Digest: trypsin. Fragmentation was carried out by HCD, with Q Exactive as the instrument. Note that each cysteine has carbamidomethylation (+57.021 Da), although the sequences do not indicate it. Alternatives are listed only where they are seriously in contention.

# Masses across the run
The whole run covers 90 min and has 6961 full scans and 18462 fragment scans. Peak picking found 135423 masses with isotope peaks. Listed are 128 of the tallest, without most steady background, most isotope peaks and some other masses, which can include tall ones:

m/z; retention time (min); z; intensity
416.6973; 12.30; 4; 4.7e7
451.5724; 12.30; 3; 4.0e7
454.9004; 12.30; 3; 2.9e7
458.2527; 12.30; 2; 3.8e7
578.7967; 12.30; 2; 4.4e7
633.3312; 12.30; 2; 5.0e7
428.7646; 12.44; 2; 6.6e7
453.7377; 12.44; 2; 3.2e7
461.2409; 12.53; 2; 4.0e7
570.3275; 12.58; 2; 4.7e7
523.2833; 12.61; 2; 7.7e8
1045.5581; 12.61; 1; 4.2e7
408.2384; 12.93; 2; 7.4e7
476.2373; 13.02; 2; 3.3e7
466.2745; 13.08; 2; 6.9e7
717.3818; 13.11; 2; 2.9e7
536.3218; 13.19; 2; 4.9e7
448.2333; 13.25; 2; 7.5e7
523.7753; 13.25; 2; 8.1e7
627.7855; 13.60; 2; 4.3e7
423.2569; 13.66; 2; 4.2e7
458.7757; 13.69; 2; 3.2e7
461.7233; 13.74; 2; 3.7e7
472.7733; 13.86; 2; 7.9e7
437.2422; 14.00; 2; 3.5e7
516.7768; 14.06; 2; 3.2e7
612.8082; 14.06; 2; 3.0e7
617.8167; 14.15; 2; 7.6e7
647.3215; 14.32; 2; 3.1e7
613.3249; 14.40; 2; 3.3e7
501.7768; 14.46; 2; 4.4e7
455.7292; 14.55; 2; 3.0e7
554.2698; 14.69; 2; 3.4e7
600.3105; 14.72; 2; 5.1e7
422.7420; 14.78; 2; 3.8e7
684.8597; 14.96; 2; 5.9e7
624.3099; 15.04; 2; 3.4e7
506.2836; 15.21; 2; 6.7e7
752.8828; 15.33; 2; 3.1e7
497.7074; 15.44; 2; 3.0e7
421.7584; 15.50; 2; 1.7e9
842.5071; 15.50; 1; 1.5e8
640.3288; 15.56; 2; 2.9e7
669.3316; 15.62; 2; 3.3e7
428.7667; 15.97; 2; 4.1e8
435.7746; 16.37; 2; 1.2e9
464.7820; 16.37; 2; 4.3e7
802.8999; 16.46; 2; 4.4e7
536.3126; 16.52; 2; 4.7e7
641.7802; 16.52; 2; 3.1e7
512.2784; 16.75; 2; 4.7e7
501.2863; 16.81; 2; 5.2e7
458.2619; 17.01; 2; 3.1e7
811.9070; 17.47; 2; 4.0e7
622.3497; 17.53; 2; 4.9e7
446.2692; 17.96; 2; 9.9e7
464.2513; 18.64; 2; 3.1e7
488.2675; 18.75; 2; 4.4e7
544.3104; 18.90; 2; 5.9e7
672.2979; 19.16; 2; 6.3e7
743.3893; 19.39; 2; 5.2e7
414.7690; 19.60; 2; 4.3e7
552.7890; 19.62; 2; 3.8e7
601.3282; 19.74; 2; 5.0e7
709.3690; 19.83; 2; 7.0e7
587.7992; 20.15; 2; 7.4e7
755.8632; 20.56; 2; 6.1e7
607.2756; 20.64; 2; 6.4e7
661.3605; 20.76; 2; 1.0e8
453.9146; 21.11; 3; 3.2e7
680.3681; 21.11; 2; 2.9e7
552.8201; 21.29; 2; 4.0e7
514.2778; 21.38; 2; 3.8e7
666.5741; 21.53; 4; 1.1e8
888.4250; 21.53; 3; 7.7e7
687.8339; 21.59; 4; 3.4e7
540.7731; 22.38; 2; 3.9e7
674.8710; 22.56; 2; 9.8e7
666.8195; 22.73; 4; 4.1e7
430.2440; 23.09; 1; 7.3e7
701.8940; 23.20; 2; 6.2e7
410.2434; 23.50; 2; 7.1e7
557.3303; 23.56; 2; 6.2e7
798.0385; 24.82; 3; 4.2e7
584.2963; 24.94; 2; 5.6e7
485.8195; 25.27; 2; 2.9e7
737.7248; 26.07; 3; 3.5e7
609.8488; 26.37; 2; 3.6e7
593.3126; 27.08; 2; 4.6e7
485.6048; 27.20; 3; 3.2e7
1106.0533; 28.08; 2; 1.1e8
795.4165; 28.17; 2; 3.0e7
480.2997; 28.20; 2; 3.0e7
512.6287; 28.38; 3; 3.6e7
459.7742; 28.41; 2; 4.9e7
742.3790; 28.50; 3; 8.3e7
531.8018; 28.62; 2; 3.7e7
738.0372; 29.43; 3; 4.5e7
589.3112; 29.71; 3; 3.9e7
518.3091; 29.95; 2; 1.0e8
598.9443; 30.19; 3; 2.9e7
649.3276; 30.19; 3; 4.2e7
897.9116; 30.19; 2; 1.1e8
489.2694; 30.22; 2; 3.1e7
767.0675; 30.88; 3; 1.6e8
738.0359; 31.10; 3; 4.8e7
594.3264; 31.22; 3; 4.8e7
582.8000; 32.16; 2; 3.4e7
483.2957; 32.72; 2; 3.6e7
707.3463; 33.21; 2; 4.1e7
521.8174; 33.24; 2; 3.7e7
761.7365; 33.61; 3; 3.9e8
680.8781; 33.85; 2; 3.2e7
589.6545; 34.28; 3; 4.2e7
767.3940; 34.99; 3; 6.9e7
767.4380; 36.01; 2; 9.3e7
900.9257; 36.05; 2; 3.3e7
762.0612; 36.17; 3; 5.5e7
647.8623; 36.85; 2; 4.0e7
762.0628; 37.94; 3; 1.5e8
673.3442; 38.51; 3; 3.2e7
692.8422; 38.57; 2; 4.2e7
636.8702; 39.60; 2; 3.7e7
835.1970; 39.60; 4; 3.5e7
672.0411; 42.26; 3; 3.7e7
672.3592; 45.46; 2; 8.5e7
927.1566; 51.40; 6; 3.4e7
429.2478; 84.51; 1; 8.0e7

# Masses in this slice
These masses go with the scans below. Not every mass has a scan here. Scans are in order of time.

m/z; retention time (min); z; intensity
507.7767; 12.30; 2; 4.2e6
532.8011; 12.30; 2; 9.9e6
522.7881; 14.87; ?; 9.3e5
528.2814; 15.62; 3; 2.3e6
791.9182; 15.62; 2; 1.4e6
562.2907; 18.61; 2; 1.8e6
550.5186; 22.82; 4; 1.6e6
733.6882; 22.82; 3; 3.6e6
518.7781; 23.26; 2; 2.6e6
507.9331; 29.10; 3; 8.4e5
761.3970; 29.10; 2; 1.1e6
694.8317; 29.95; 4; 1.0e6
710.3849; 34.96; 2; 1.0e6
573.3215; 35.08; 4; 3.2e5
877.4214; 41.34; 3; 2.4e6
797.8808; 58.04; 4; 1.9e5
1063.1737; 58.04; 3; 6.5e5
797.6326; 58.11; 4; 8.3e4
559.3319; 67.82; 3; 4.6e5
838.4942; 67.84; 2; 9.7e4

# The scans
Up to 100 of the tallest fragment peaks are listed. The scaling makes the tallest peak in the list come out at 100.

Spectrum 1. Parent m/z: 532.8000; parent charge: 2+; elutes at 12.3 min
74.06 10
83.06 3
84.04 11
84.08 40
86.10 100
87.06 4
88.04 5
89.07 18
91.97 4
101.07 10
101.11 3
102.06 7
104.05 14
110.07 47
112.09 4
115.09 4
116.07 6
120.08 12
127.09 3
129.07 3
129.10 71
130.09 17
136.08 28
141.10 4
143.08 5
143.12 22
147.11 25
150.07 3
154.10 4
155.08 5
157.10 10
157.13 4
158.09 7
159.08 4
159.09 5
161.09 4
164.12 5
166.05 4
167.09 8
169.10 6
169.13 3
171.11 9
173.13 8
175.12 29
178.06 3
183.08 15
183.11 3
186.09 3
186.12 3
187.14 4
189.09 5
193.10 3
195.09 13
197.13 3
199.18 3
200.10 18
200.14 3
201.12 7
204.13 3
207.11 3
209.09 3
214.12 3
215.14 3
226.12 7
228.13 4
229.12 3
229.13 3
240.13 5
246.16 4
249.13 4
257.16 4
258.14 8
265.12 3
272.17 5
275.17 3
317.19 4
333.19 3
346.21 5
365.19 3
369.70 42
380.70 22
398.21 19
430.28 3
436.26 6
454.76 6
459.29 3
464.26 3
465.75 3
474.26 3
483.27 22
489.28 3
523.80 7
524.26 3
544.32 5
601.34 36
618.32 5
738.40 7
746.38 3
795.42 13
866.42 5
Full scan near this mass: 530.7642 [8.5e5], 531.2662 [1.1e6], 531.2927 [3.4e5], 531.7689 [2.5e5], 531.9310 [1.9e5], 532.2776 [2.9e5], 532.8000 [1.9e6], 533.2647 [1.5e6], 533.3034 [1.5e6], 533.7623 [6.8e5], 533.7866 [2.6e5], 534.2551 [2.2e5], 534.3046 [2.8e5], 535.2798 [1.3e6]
Assignments: 175.12 (y1); 246.16 (y2); 317.19 (y3); 430.28 (y4); 544.32 (y5); 601.34 (y6); 738.40 (y7); 369.70 (y7^2+); 795.42 (y8); 398.21 (y8^2+); 454.76 (y9^2+); 483.27 (y10^2+); 157.10 (b2); 464.26 (b5); 158.09 (y1-NH3); 229.13 (y2-NH3); 129.10 (a2); 436.26 (a5); 523.80 (prec-H2O^2+); 115.09 (int. AA-CO); 143.08 (int. AA); 143.12 (int. GL-CO); 167.09 (int. GH-CO); 171.11 (int. GL); 195.09 (int. GH); 200.14 (int. NL-CO); 228.13 (int. NL); 365.19 (int. GLGH); 86.10 (immonium L/I); 87.06 (immonium N); 110.07 (immonium H); 112.09 (immonium R-NH3)
Proposed peptide: VGLGHGNLAAR, good, 90%

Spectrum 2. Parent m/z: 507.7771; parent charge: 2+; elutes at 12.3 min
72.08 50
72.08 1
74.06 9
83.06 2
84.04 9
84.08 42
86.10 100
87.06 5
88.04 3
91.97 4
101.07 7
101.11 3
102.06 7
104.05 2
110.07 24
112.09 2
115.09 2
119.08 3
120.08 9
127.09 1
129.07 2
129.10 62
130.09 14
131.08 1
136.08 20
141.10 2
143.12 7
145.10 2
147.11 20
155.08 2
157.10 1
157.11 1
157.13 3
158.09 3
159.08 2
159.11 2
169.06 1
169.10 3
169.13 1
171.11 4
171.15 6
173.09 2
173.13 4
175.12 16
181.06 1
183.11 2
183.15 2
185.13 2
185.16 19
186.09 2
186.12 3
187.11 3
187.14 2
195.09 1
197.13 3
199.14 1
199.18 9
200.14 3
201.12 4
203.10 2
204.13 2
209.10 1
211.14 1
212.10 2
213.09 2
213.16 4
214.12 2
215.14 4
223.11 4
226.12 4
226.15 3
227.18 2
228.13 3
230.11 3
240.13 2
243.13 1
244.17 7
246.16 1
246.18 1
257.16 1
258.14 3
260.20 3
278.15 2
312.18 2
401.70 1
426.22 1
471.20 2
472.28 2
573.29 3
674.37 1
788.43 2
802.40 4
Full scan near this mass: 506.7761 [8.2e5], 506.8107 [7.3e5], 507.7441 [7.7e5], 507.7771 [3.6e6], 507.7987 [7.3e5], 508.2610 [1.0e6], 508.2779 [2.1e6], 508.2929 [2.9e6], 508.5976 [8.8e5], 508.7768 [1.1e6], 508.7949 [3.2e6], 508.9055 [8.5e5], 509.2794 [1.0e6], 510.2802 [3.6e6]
Assignments: 175.12 (y1); 312.18 (y2); 426.22 (y3); 573.29 (y4); 802.40 (y6); 401.70 (y6^2+); 213.16 (b2); 157.11 (y1-H2O); 158.09 (y1-NH3); 185.16 (a2); 72.08 (immonium V); 74.06 (immonium T); 84.04 (immonium Q-NH3); 86.10 (immonium L/I); 87.06 (immonium N); 101.07 (immonium Q); 110.07 (immonium H); 112.09 (immonium R-NH3); 120.08 (immonium F)
Proposed peptide: IVTQFNHR, good, 90%

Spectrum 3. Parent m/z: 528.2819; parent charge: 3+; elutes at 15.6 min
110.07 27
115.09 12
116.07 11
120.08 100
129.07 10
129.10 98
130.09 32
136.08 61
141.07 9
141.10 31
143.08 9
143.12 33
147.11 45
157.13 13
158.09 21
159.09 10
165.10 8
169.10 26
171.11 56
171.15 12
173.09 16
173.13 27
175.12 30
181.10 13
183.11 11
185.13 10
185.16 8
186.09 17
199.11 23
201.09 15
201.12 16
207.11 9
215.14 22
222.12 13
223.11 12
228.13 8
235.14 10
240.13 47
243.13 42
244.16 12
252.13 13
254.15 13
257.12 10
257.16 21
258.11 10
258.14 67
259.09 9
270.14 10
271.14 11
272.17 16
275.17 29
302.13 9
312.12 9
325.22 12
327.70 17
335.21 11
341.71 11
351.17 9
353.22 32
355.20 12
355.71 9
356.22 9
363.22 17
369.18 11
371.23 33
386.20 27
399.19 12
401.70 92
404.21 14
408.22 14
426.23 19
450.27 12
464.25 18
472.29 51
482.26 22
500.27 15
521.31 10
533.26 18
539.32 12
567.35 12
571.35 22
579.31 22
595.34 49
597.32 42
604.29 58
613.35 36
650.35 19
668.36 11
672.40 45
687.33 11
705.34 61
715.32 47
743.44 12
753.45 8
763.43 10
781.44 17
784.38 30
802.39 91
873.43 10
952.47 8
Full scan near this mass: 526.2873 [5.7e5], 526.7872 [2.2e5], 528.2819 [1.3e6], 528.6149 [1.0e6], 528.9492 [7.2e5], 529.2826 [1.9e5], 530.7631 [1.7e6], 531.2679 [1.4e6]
Assignments: 147.11 (y1); 275.17 (y2); 404.21 (y3); 533.26 (y4); 604.29 (y5); 705.34 (y6); 802.39 (y7); 401.70 (y7^2+); 873.43 (y8); 258.14 (b2); 371.23 (b3); 500.27 (b4); 613.35 (b5); 355.71 (b6^2+); 781.44 (b7); 129.10 (y1-H2O); 130.09 (y1-NH3); 257.16 (y2-H2O); 386.20 (y3-H2O); 687.33 (y6-H2O); 784.38 (y7-H2O); 952.47 (y9-H2O); 240.13 (b2-H2O); 353.22 (b3-H2O); 482.26 (b4-H2O); 595.34 (b5-H2O); 763.43 (b7-H2O); 753.45 (a7); 252.13 (int. APT-H2O); 270.14 (int. APT); 302.13 (int. TAE); 356.22 (int. LEI); 399.19 (int. PTAE)
Proposed peptide: EKLEIPAPTAEEQK, firm, 99%

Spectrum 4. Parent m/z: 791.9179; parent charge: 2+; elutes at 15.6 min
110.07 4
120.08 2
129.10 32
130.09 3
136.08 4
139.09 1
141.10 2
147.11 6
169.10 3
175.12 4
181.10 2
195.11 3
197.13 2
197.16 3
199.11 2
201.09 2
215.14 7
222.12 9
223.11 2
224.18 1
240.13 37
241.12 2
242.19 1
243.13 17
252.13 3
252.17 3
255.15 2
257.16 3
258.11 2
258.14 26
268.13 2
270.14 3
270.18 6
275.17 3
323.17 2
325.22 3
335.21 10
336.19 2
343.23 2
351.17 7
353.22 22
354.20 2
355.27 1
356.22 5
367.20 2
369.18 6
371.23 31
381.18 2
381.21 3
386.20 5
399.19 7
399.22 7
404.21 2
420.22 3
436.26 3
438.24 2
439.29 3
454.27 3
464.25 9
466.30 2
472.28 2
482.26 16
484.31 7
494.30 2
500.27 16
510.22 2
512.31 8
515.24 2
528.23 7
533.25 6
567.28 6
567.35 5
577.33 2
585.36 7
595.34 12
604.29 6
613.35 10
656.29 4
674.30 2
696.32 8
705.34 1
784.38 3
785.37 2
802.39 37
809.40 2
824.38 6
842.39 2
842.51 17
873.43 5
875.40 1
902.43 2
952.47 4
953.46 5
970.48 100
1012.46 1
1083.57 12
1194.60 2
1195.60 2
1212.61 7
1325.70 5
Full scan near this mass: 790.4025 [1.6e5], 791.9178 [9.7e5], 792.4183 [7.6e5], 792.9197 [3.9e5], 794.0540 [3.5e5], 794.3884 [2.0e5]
The same neutral mass as scan 3, in a different charge state and at about the same time. The peaks in common include that scan's y1, y2, y3, y4, y5, y6, y7 and y8.
Assignments: 147.11 (y1); 275.17 (y2); 404.21 (y3); 533.25 (y4); 604.29 (y5); 705.34 (y6); 802.39 (y7); 873.43 (y8); 970.48 (y9); 1083.57 (y10); 1212.61 (y11); 1325.70 (y12); 258.14 (b2); 371.23 (b3); 500.27 (b4); 613.35 (b5); 129.10 (y1-H2O); 130.09 (y1-NH3); 257.16 (y2-H2O); 386.20 (y3-H2O); 515.24 (y4-H2O); 784.38 (y7-H2O); 785.37 (y7-NH3); 952.47 (y9-H2O); 953.46 (y9-NH3); 1194.60 (y11-H2O); 240.13 (b2-H2O); 241.12 (b2-NH3); 353.22 (b3-H2O); 354.20 (b3-NH3); 482.26 (b4-H2O); 595.34 (b5-H2O); 343.23 (a3); 585.36 (a5); 141.10 (int. PA-CO); 169.10 (int. PA); 181.10 (int. PT-H2O); 199.11 (int. PT); 201.09 (int. AE); 215.14 (int. LE-CO); 242.19 (int. KL); 243.13 (int. LE); 252.13 (int. APT-H2O); 258.11 (int. EQ); 270.14 (int. APT); 356.22 (int. LEI); 367.20 (int. PAPT); 399.19 (int. PTAE); 438.24 (int. PAPTA); 484.31 (int. KLEI); 528.23 (int. PTAEE); 567.28 (int. PAPTAE); 656.29 (int. PTAEEQ); 1195.60 (y11-H2O isotope)
Proposed peptide: EKLEIPAPTAEEQK, firm, 99%

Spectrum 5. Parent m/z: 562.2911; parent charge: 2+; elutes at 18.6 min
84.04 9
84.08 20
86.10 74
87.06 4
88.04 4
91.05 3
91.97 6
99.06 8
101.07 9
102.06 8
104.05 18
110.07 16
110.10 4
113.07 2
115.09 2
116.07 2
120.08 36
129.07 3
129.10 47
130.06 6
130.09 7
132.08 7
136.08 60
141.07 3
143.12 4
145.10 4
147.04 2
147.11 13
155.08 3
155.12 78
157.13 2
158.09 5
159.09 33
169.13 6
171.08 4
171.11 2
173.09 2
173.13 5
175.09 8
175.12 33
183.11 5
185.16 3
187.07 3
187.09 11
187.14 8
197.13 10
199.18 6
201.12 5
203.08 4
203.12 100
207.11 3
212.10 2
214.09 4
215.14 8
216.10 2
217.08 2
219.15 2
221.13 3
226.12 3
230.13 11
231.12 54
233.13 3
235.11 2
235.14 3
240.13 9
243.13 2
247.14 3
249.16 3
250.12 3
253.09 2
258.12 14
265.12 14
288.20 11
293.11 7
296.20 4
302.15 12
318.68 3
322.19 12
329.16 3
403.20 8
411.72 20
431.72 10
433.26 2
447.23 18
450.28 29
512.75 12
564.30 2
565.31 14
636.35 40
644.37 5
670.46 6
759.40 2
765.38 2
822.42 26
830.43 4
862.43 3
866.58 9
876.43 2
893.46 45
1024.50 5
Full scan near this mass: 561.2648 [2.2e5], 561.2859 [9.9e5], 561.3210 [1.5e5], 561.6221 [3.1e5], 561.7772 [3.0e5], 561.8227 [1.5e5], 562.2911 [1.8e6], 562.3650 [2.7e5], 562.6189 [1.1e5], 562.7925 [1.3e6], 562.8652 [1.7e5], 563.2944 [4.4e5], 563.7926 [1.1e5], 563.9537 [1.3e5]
Assignments: 175.12 (y1); 322.19 (y2); 450.28 (y3); 565.31 (y4); 636.35 (y5); 318.68 (y5^2+); 822.42 (y6); 411.72 (y6^2+); 893.46 (y7); 447.23 (y7^2+); 1024.50 (y8); 512.75 (y8^2+); 231.12 (b2); 302.15 (b3); 158.09 (y1-NH3); 433.26 (y3-NH3); 403.20 (y6-NH3^2+); 876.43 (y7-NH3); 203.12 (a2); 175.09 (int. MA-CO); 187.07 (int. AD); 203.08 (int. MA); 230.13 (int. AW-CO); 258.12 (int. AW); 329.16 (int. AWA); 84.08 (immonium K-NH3); 88.04 (immonium D); 104.05 (immonium M); 120.08 (immonium F); 159.09 (immonium W)
Proposed peptide: VMAWADKFR, firm, 99%

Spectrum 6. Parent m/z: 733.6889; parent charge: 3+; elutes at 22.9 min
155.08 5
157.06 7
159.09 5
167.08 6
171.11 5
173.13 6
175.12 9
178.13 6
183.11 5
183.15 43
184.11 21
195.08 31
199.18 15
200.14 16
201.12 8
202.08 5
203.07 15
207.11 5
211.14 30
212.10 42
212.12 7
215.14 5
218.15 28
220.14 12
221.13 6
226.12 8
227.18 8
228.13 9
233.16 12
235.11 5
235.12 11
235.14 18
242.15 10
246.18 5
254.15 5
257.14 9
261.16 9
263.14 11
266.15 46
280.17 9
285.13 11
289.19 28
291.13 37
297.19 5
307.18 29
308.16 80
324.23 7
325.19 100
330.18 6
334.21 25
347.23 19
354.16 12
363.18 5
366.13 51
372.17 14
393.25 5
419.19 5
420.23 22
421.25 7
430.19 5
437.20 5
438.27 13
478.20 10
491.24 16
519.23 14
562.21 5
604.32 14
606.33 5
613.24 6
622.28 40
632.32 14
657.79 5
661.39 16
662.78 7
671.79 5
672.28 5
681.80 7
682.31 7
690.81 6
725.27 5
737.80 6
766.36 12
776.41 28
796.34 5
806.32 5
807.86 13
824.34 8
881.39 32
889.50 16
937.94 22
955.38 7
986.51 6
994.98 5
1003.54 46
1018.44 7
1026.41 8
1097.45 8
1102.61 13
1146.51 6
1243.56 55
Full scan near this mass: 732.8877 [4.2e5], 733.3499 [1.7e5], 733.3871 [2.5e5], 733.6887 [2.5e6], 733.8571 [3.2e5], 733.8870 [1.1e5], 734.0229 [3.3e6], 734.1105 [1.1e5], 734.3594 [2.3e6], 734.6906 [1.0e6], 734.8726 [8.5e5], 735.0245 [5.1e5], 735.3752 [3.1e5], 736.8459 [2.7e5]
Assignments: 218.15 (y2); 289.19 (y3); 420.23 (y4); 606.33 (y6); 766.36 (y7); 881.39 (y8); 1018.44 (y9); 1146.51 (y11); 1243.56 (y12); 622.28 (y12^2+); 690.81 (y13^2+); 807.86 (y15^2+); 937.94 (y17^2+); 212.10 (b2); 325.19 (b3); 438.27 (b4); 200.14 (y2-H2O); 201.12 (y2-NH3); 681.80 (y13-H2O^2+); 195.08 (b2-NH3); 307.18 (b3-H2O); 308.16 (b3-NH3); 421.25 (b4-NH3); 184.11 (a2); 297.19 (a3); 155.08 (int. PG); 183.15 (int. PI-CO); 199.18 (int. II-CO); 207.11 (int. FS-CO); 211.14 (int. PI); 226.12 (int. PGA); 227.18 (int. II); 233.16 (int. IF-CO); 235.11 (int. FS); 235.12 (int. HP); 257.14 (int. FH-CO); 261.16 (int. IF); 285.13 (int. FH); 324.23 (int. PII); 354.16 (int. SFH-H2O); 363.18 (int. HPGA); 372.17 (int. SFH); 478.20 (int. PGAHD); 519.23 (int. FSFH); 682.31 (y13-H2O^2+ isotope)
Proposed peptide: NPIIFSFHPGAHDCSVMAAK, firm, 99%

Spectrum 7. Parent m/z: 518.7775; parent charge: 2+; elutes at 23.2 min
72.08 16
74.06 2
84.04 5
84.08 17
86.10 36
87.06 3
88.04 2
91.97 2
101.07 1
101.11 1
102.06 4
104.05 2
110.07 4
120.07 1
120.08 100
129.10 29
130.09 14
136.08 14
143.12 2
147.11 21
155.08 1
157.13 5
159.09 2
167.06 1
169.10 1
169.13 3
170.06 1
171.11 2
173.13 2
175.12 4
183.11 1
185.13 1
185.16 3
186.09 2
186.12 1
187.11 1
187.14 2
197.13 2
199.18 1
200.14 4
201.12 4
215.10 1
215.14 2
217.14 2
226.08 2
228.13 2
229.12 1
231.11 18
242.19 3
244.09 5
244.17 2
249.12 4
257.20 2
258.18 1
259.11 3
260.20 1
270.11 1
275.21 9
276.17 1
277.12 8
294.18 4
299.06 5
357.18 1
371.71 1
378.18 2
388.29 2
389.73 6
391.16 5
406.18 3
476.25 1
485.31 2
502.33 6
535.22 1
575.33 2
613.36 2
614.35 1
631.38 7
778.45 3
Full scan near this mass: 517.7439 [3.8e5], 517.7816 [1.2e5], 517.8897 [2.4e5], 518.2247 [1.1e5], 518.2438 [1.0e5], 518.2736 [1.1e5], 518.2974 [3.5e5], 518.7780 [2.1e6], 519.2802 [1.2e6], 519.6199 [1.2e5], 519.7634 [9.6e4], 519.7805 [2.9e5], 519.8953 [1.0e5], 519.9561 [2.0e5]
Assignments: 147.11 (y1); 275.21 (y2); 388.29 (y3); 502.33 (y4); 631.38 (y5); 778.45 (y6); 389.73 (y6^2+); 259.11 (b2); 406.18 (b3); 535.22 (b4); 129.10 (y1-H2O); 130.09 (y1-NH3); 257.20 (y2-H2O); 258.18 (y2-NH3); 485.31 (y4-NH3); 613.36 (y5-H2O); 614.35 (y5-NH3); 84.04 (a1); 231.11 (a2); 378.18 (a3); 200.14 (int. NI-CO); 226.08 (int. EN-H2O); 228.13 (int. NI); 242.19 (int. IK); 244.09 (int. EN); 249.12 (int. FE-CO); 277.12 (int. FE); 357.18 (int. ENI); 391.16 (int. FEN); 84.08 (immonium K-NH3); 86.10 (immonium L/I); 87.06 (immonium N); 101.07 (immonium Q); 101.11 (immonium K); 102.06 (immonium E); 120.08 (immonium F)
Proposed peptide: (pyro)-QFFENIKK, firm, 99%

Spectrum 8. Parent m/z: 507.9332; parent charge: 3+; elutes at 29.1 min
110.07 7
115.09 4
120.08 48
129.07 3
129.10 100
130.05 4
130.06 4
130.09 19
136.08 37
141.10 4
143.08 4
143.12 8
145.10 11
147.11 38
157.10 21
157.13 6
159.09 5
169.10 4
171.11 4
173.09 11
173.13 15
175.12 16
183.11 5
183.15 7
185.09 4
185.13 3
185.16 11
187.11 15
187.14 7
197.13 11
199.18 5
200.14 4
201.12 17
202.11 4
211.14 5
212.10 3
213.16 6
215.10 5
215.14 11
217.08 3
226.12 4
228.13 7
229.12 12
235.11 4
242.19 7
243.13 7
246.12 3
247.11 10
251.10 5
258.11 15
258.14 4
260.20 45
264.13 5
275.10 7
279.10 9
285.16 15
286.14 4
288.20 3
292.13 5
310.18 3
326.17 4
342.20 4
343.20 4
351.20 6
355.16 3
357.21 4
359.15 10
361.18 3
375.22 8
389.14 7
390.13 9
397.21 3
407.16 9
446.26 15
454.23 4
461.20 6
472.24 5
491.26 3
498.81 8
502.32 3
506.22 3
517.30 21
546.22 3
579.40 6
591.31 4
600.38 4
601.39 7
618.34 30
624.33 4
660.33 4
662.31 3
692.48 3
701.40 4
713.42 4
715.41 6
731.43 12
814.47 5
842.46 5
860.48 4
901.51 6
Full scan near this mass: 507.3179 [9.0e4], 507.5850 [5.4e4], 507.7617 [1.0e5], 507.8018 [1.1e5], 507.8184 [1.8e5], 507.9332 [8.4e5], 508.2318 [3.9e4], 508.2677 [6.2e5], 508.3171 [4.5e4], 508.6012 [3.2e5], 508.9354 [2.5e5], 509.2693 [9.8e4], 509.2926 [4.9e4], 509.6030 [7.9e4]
Assignments: 147.11 (y1); 260.20 (y2); 375.22 (y3); 446.26 (y4); 517.30 (y5); 618.34 (y6); 731.43 (y7); 860.48 (y8); 157.10 (b2); 285.16 (b3); 662.31 (b6); 130.09 (y1-NH3); 242.19 (y2-H2O); 357.21 (y3-H2O); 713.42 (y7-H2O); 842.46 (y8-H2O); 546.22 (b5-NH3); 129.10 (a2); 115.09 (int. AA-CO); 143.08 (int. AA); 145.10 (int. TA-CO); 173.09 (int. TA); 187.11 (int. DV-CO); 187.14 (int. LT-CO); 197.13 (int. LT-H2O); 200.14 (int. VQ-CO); 201.12 (int. VE-CO); 215.10 (int. DV); 215.14 (int. LT); 228.13 (int. VQ); 229.12 (int. VE); 243.13 (int. EL); 251.10 (int. YD-CO); 258.11 (int. AAD); 264.13 (int. QY-CO); 279.10 (int. YD); 292.13 (int. QY); 342.20 (int. VEL); 359.15 (int. TAAD); 407.16 (int. QYD); 506.22 (int. VQYD); 136.08 (immonium Y)
Proposed peptide: GVQYDVELTAADLK, firm, 99%

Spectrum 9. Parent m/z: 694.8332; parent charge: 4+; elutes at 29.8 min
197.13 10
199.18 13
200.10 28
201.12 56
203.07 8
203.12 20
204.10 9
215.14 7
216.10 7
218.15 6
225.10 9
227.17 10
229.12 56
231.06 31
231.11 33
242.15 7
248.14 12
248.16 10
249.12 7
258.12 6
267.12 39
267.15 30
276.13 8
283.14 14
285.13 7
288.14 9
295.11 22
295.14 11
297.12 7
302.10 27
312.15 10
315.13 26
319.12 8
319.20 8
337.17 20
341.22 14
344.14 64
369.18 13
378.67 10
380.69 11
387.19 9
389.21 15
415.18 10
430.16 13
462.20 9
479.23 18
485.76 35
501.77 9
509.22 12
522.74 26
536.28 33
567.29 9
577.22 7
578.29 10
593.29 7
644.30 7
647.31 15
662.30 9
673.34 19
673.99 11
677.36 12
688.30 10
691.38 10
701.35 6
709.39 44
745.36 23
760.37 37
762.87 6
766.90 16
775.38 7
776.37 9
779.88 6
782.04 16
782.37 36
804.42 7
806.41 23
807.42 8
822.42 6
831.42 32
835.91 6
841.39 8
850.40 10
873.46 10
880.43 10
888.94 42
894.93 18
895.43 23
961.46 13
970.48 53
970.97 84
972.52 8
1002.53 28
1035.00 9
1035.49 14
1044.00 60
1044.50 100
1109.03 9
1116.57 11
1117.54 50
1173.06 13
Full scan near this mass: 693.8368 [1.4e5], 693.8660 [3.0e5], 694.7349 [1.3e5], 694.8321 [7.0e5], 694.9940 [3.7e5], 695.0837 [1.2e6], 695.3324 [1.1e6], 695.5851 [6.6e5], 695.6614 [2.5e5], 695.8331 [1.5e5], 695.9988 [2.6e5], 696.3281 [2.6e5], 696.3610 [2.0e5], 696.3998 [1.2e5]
Assignments: 389.21 (y3); 536.28 (y4); 673.34 (y5); 337.17 (y5^2+); 760.37 (y6); 380.69 (y6^2+); 873.46 (y7); 485.76 (y8^2+); 567.29 (y9^2+); 709.39 (y11^2+); 766.90 (y12^2+); 831.42 (y13^2+); 888.94 (y14^2+); 647.31 (y15^3+); 1044.00 (y16^2+); 1117.54 (y17^2+); 745.36 (y17^3+); 229.12 (b2); 344.14 (b3); 415.18 (b4); 822.42 (y13-H2O^2+); 880.43 (y14-NH3^2+); 961.46 (y15-H2O^2+); 1035.00 (y16-H2O^2+); 1035.49 (y16-NH3^2+); 1173.06 (y18-NH3^2+); 201.12 (a2); 387.19 (a4); 200.10 (int. AQ); 203.07 (int. DD-CO); 225.10 (int. SH); 231.06 (int. DD); 248.14 (int. QF-CO); 267.15 (int. FF-CO); 276.13 (int. QF); 285.13 (int. HF); 295.14 (int. FF); 302.10 (int. DDA); 315.13 (int. DAQ); 430.16 (int. DDAQ); 462.20 (int. DAQF); 1044.50 (y16^2+ isotope)
Proposed peptide: LDDAQFFYDEDRKYPLSHFVDR, firm, 99%
Likely co-fragmented peptide: M(ox)FTEGTHFNPVDLVCATK [z=3] - 248.16 (y2); 295.11 (b2); 319.20 (y3); 479.23 (y4); 578.29 (y5); 691.38 (y6); 806.41 (y7); 1002.53 (y9); 1116.57 (y10)

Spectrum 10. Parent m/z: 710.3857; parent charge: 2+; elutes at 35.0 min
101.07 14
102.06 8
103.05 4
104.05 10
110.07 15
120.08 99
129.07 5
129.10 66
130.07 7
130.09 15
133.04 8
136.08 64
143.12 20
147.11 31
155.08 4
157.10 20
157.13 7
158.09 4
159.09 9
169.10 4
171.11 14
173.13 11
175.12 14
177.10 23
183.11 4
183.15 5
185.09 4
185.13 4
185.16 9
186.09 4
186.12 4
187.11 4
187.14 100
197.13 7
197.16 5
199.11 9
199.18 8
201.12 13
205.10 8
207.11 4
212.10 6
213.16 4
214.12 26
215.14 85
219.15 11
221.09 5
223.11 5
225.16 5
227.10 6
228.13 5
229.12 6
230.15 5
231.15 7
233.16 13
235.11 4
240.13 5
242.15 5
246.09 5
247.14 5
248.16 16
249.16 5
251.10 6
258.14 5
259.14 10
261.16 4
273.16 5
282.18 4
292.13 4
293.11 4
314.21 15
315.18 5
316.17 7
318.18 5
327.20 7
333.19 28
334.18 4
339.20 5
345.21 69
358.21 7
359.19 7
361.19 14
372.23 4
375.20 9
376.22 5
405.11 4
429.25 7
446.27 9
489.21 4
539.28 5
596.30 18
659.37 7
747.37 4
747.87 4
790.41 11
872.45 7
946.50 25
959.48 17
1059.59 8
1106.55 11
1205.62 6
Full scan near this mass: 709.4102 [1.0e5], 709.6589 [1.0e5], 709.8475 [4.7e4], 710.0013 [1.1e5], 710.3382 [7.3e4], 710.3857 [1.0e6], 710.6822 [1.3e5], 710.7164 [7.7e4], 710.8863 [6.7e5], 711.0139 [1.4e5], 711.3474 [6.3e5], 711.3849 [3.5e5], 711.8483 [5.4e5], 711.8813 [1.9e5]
Assignments: 147.11 (y1); 248.16 (y2); 376.22 (y3); 539.28 (y4); 596.30 (y5); 872.45 (y7); 959.48 (y8); 1106.55 (y9); 1205.62 (y10); 215.14 (b2); 314.21 (b3); 129.10 (y1-H2O); 130.09 (y1-NH3); 230.15 (y2-H2O); 358.21 (y3-H2O); 359.19 (y3-NH3); 197.13 (b2-H2O); 187.14 (a2); 143.12 (int. LG-CO); 171.11 (int. LG); 185.16 (int. LV-CO); 207.11 (int. FS-CO); 213.16 (int. LV); 219.15 (int. VF-CO); 221.09 (int. GY); 223.11 (int. SY-CO); 235.11 (int. FS); 247.14 (int. VF); 251.10 (int. SY); 292.13 (int. YQ); 316.17 (int. VFS-H2O); 334.18 (int. VFS); 101.07 (immonium Q); 120.08 (immonium F); 136.08 (immonium Y)
Proposed peptide: TLVFSYLGYQTK, good, 90%

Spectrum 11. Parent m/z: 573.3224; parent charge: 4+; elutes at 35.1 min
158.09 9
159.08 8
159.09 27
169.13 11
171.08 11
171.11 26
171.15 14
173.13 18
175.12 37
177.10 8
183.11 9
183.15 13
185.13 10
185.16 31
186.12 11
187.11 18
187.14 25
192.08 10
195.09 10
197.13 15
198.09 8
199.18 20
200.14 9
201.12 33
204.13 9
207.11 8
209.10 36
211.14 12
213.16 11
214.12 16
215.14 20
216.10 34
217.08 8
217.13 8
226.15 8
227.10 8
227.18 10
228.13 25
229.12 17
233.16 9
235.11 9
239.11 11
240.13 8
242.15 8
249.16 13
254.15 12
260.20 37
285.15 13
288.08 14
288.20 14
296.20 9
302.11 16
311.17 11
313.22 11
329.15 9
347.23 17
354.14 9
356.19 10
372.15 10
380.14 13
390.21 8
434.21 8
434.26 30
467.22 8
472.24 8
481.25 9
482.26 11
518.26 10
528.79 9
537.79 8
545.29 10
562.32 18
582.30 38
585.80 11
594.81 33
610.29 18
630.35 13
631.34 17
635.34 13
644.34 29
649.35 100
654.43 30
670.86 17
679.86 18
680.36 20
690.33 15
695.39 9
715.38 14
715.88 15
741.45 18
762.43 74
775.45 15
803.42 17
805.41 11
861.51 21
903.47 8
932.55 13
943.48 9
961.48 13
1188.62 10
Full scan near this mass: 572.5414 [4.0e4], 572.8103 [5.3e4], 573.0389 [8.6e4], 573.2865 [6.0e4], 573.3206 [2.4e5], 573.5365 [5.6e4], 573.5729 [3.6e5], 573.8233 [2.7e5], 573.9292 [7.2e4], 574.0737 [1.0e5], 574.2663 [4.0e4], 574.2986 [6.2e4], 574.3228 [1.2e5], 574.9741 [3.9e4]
Assignments: 260.20 (y2); 347.23 (y3); 434.26 (y4); 562.32 (y5); 649.35 (y6); 762.43 (y7); 861.51 (y8); 932.55 (y9); 690.33 (b6); 803.42 (b7); 961.48 (b9); 481.25 (b9^2+); 537.79 (b10^2+); 1188.62 (b12); 594.81 (b12^2+); 644.34 (b13^2+); 679.86 (b14^2+); 715.38 (b15^2+); 545.29 (y5-NH3); 631.34 (y6-H2O); 943.48 (b9-H2O); 472.24 (b9-H2O^2+); 528.79 (b10-H2O^2+); 585.80 (b12-H2O^2+); 635.34 (b13-H2O^2+); 670.86 (b14-H2O^2+); 214.12 (int. GGV); 228.13 (int. IGG); 242.15 (int. VAA); 285.15 (int. GGVA); 680.36 (b14^2+ isotope); 715.88 (b15^2+ isotope)
Proposed peptide: KHGGFYLGTIGGVAAVLSQSSIK, firm, 99%

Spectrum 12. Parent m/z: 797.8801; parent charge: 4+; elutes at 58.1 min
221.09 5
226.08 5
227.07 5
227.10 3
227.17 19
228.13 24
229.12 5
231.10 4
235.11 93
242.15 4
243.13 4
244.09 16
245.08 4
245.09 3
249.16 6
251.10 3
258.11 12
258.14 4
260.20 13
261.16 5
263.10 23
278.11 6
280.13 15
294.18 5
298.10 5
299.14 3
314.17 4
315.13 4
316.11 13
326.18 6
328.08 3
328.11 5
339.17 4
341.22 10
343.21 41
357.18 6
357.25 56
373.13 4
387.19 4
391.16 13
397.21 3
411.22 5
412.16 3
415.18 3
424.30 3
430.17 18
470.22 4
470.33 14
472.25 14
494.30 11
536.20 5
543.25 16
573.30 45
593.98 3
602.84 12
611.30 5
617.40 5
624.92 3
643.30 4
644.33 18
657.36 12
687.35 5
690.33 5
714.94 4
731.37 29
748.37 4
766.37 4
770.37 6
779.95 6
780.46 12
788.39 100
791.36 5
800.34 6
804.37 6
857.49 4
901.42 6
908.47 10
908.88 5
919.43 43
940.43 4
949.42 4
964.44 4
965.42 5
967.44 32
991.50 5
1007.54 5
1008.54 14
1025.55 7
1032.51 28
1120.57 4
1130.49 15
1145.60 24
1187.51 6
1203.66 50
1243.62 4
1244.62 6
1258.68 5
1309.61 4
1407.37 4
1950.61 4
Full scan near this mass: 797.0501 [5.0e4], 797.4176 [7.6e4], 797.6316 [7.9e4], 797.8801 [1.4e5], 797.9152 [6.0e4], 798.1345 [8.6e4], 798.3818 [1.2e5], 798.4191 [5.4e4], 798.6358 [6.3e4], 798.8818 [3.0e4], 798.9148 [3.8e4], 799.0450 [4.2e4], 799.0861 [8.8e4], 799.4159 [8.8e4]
Assignments: 343.21 (y3); 472.25 (y4); 573.30 (y5); 644.33 (y6); 731.37 (y7); 788.39 (y8); 919.43 (y9); 1032.51 (y10); 1145.60 (y11); 1258.68 (y12); 430.17 (b3); 690.33 (b5); 804.37 (b6); 967.44 (b7); 1130.49 (b8); 1187.51 (b9); 908.88 (b15^2+); 965.42 (b16^2+); 326.18 (y3-NH3); 770.37 (y8-H2O); 901.42 (y9-H2O); 412.16 (b3-H2O); 949.42 (b7-H2O); 221.09 (int. YG); 226.08 (int. EN-H2O); 227.07 (int. ED-H2O); 227.10 (int. EP); 227.17 (int. II); 228.13 (int. NI); 231.10 (int. TE); 244.09 (int. EN); 245.08 (int. ED); 258.11 (int. GAE); 261.16 (int. LF); 278.11 (int. NY); 298.10 (int. AED-H2O); 315.13 (int. AEN); 316.11 (int. AED); 339.17 (int. ENI-H2O); 341.22 (int. NII); 357.18 (int. ENI); 373.13 (int. GAED)
Proposed peptide: EYHLFNYYGAEDAENIIILMGSATEPAR picked at isotope +1, firm, 98%

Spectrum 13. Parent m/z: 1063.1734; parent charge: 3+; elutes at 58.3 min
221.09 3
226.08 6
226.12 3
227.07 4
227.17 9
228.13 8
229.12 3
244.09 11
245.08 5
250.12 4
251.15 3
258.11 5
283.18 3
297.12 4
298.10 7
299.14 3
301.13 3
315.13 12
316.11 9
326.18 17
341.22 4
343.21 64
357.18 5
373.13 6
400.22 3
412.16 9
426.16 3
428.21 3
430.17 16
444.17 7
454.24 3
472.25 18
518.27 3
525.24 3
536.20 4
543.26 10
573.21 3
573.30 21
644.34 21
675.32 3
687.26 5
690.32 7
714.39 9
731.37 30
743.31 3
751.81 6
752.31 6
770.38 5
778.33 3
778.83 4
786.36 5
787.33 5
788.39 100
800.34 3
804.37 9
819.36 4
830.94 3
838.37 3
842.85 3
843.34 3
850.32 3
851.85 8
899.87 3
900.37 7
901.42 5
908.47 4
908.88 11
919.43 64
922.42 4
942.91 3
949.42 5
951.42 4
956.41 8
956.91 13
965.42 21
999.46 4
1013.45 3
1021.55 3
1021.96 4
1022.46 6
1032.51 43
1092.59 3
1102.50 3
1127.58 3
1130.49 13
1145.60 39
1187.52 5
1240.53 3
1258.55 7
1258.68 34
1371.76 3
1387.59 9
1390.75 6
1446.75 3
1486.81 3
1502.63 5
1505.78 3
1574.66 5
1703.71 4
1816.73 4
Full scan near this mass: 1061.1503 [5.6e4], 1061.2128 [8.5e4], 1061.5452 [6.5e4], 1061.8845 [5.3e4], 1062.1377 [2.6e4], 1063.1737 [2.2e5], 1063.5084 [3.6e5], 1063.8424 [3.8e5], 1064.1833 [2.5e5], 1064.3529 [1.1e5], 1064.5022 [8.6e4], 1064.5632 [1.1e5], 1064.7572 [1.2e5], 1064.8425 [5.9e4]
Assignments: 343.21 (y3); 472.25 (y4); 573.30 (y5); 644.34 (y6); 731.37 (y7); 788.39 (y8); 919.43 (y9); 1032.51 (y10); 1145.60 (y11); 1258.68 (y12); 1371.76 (y13); 430.17 (b3); 543.26 (b4); 690.32 (b5); 804.37 (b6); 1130.49 (b8); 1187.52 (b9); 1258.55 (b10); 1387.59 (b11); 1502.63 (b12); 751.81 (b12^2+); 787.33 (b13^2+); 851.85 (b14^2+); 908.88 (b15^2+); 965.42 (b16^2+); 1021.96 (b17^2+); 326.18 (y3-NH3); 454.24 (y4-H2O); 770.38 (y8-H2O); 901.42 (y9-H2O); 1127.58 (y11-H2O); 412.16 (b3-H2O); 525.24 (b4-H2O); 786.36 (b6-H2O); 949.42 (b7-H2O); 778.33 (b13-H2O^2+); 778.83 (b13-NH3^2+); 842.85 (b14-H2O^2+); 843.34 (b14-NH3^2+); 899.87 (b15-H2O^2+); 900.37 (b15-NH3^2+); 956.41 (b16-H2O^2+); 956.91 (b16-NH3^2+); 1013.45 (b17-NH3^2+); 1102.50 (a8); 221.09 (int. YG); 226.08 (int. EN-H2O); 227.07 (int. ED-H2O); 227.17 (int. II); 228.13 (int. NI); 244.09 (int. EN); 245.08 (int. ED); 251.15 (int. HL); 258.11 (int. GAE); 297.12 (int. AEN-H2O); 298.10 (int. AED-H2O); 301.13 (int. YH); 315.13 (int. AEN); 316.11 (int. AED); 341.22 (int. NII); 357.18 (int. ENI); 373.13 (int. GAED); 428.21 (int. AENI); 752.31 (b12^2+ isotope); 1022.46 (b17^2+ isotope)
Proposed peptide: EYHLFNYYGAEDAENIIILMGSATEPAR, firm, 99%

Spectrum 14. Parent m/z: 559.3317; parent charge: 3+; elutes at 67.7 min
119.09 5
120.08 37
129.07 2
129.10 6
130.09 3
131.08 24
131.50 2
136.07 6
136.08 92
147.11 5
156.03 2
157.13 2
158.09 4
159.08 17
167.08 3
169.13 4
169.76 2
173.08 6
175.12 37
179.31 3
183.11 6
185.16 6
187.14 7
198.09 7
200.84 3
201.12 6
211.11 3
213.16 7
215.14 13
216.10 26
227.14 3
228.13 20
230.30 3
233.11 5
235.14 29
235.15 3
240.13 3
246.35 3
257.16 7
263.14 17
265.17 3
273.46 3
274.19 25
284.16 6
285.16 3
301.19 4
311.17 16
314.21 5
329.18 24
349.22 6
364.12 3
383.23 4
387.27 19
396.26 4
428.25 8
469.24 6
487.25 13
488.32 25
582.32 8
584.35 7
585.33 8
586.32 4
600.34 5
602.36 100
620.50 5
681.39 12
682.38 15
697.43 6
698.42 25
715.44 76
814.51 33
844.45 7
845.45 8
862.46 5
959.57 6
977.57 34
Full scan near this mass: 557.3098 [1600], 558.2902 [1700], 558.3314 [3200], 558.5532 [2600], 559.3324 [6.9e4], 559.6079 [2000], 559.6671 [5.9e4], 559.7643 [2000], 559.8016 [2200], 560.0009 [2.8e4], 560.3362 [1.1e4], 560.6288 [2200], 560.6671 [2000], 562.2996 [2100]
Assignments: 175.12 (y1); 274.19 (y2); 387.27 (y3); 488.32 (y4); 602.36 (y5); 715.44 (y6); 814.51 (y7); 977.57 (y8); 159.08 (b2); 487.25 (b5); 600.34 (b6); 158.09 (y1-NH3); 257.16 (y2-NH3); 584.35 (y5-H2O); 585.33 (y5-NH3); 697.43 (y6-H2O); 698.42 (y6-NH3); 349.22 (y6-H2O^2+); 959.57 (y8-H2O); 469.24 (b5-H2O); 582.32 (b6-H2O); 681.39 (b7-H2O); 682.38 (b7-NH3); 844.45 (b8-H2O); 131.08 (a2); 185.16 (int. LV-CO); 187.14 (int. TL-CO); 198.09 (int. NT-H2O); 213.16 (int. LV); 215.14 (int. TL); 216.10 (int. NT); 228.13 (int. LN); 235.14 (int. VY-CO); 263.14 (int. VY); 311.17 (int. LNT-H2O); 314.21 (int. TLV); 329.18 (int. LNT); 428.25 (int. NTLV); 136.08 (immonium Y)
Proposed peptide: SALNTLVYVLNTIVR, firm, 99%

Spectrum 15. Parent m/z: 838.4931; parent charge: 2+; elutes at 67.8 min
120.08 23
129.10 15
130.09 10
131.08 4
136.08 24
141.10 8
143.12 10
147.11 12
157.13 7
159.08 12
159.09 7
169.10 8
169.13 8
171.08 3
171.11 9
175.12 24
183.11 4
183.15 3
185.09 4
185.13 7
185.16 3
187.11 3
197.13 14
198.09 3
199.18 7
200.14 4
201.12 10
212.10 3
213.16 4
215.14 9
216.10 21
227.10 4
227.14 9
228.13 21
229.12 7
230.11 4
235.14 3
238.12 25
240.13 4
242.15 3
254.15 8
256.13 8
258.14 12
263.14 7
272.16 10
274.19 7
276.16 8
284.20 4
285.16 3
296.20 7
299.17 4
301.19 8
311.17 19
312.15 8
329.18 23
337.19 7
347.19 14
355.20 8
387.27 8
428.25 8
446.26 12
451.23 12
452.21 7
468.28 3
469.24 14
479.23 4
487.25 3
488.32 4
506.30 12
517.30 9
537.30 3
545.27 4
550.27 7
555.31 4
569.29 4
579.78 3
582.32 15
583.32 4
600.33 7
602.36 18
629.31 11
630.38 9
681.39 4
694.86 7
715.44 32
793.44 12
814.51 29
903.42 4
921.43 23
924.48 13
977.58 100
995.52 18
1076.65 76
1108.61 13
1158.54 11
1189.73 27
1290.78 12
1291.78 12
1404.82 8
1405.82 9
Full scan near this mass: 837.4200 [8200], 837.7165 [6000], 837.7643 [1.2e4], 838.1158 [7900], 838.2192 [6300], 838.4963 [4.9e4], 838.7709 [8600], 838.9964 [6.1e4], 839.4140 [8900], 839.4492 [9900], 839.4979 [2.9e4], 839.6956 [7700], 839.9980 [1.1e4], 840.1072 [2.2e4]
The same neutral mass as scan 14, in a different charge state and at about the same time. The peaks in common include that scan's y1, y2, y3, y4, y5, y6, y7 and y8.
Assignments: 175.12 (y1); 274.19 (y2); 387.27 (y3); 488.32 (y4); 602.36 (y5); 715.44 (y6); 814.51 (y7); 977.58 (y8); 1076.65 (y9); 1189.73 (y10); 1290.78 (y11); 1404.82 (y12); 159.08 (b2); 272.16 (b3); 487.25 (b5); 600.33 (b6); 254.15 (b3-H2O); 469.24 (b5-H2O); 582.32 (b6-H2O); 681.39 (b7-H2O); 131.08 (a2); 299.17 (int. ALN); 311.17 (int. LNT-H2O); 329.18 (int. LNT); 428.25 (int. NTLV); 136.08 (immonium Y); 1291.78 (y11 isotope); 1405.82 (y12 isotope)
Proposed peptide: SALNTLVYVLNTIVR, firm, 99%

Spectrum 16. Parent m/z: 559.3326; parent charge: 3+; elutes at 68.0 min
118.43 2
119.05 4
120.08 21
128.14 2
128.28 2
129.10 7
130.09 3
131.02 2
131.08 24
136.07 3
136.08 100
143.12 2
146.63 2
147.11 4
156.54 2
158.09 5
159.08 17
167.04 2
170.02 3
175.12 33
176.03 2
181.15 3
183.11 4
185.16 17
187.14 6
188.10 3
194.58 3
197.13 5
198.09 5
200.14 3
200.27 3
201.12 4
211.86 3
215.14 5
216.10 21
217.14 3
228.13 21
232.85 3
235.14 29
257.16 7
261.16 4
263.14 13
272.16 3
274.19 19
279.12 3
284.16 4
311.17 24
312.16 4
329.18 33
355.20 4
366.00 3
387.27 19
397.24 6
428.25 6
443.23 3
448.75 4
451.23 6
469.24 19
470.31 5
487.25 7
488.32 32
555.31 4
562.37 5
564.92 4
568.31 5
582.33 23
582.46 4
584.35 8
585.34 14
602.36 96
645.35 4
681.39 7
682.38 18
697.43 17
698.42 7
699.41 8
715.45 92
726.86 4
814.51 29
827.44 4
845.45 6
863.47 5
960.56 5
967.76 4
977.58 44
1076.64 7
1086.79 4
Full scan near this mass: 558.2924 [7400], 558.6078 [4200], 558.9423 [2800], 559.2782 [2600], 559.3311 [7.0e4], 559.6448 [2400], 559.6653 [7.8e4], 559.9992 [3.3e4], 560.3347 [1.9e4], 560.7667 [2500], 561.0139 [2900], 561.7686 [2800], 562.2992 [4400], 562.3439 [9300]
The same precursor as scan 14 and at about the same time. Shared peaks include that scan's y1, y2, y3, y4, y5, y6, y7 and y8.
Assignments: 175.12 (y1); 274.19 (y2); 387.27 (y3); 488.32 (y4); 602.36 (y5); 715.45 (y6); 814.51 (y7); 977.58 (y8); 1076.64 (y9); 159.08 (b2); 272.16 (b3); 487.25 (b5); 699.41 (b7); 158.09 (y1-NH3); 257.16 (y2-NH3); 470.31 (y4-H2O); 584.35 (y5-H2O); 585.34 (y5-NH3); 697.43 (y6-H2O); 698.42 (y6-NH3); 469.24 (b5-H2O); 582.33 (b6-H2O); 681.39 (b7-H2O); 682.38 (b7-NH3); 845.45 (b8-NH3); 131.08 (a2); 187.14 (int. TL-CO); 188.10 (int. NT-CO); 197.13 (int. TL-H2O); 198.09 (int. NT-H2O); 200.14 (int. LN-CO); 215.14 (int. TL); 216.10 (int. NT); 228.13 (int. LN); 235.14 (int. VY-CO); 263.14 (int. VY); 311.17 (int. LNT-H2O); 329.18 (int. LNT); 428.25 (int. NTLV); 136.08 (immonium Y)
Proposed peptide: SALNTLVYVLNTIVR, firm, 99%

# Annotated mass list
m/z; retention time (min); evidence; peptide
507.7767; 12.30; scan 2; IVTQFNHR
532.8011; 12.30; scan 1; VGLGHGNLAAR
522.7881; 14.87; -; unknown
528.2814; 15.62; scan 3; EKLEIPAPTAEEQK
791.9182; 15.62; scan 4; EKLEIPAPTAEEQK
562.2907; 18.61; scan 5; VMAWADKFR
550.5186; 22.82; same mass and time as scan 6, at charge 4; NPIIFSFHPGAHDCSVMAAK
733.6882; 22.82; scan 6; NPIIFSFHPGAHDCSVMAAK
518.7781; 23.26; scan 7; (pyro)-QFFENIKK
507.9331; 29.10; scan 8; GVQYDVELTAADLK
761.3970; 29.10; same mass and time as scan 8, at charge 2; GVQYDVELTAADLK
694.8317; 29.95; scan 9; LDDAQFFYDEDRKYPLSHFVDR
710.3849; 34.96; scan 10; TLVFSYLGYQTK
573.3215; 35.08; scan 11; KHGGFYLGTIGGVAAVLSQSSIK
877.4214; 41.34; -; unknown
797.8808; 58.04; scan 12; EYHLFNYYGAEDAENIIILMGSATEPAR picked at isotope +1
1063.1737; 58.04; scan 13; EYHLFNYYGAEDAENIIILMGSATEPAR
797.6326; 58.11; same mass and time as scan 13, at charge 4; EYHLFNYYGAEDAENIIILMGSATEPAR
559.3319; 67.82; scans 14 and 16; SALNTLVYVLNTIVR
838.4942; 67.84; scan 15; SALNTLVYVLNTIVR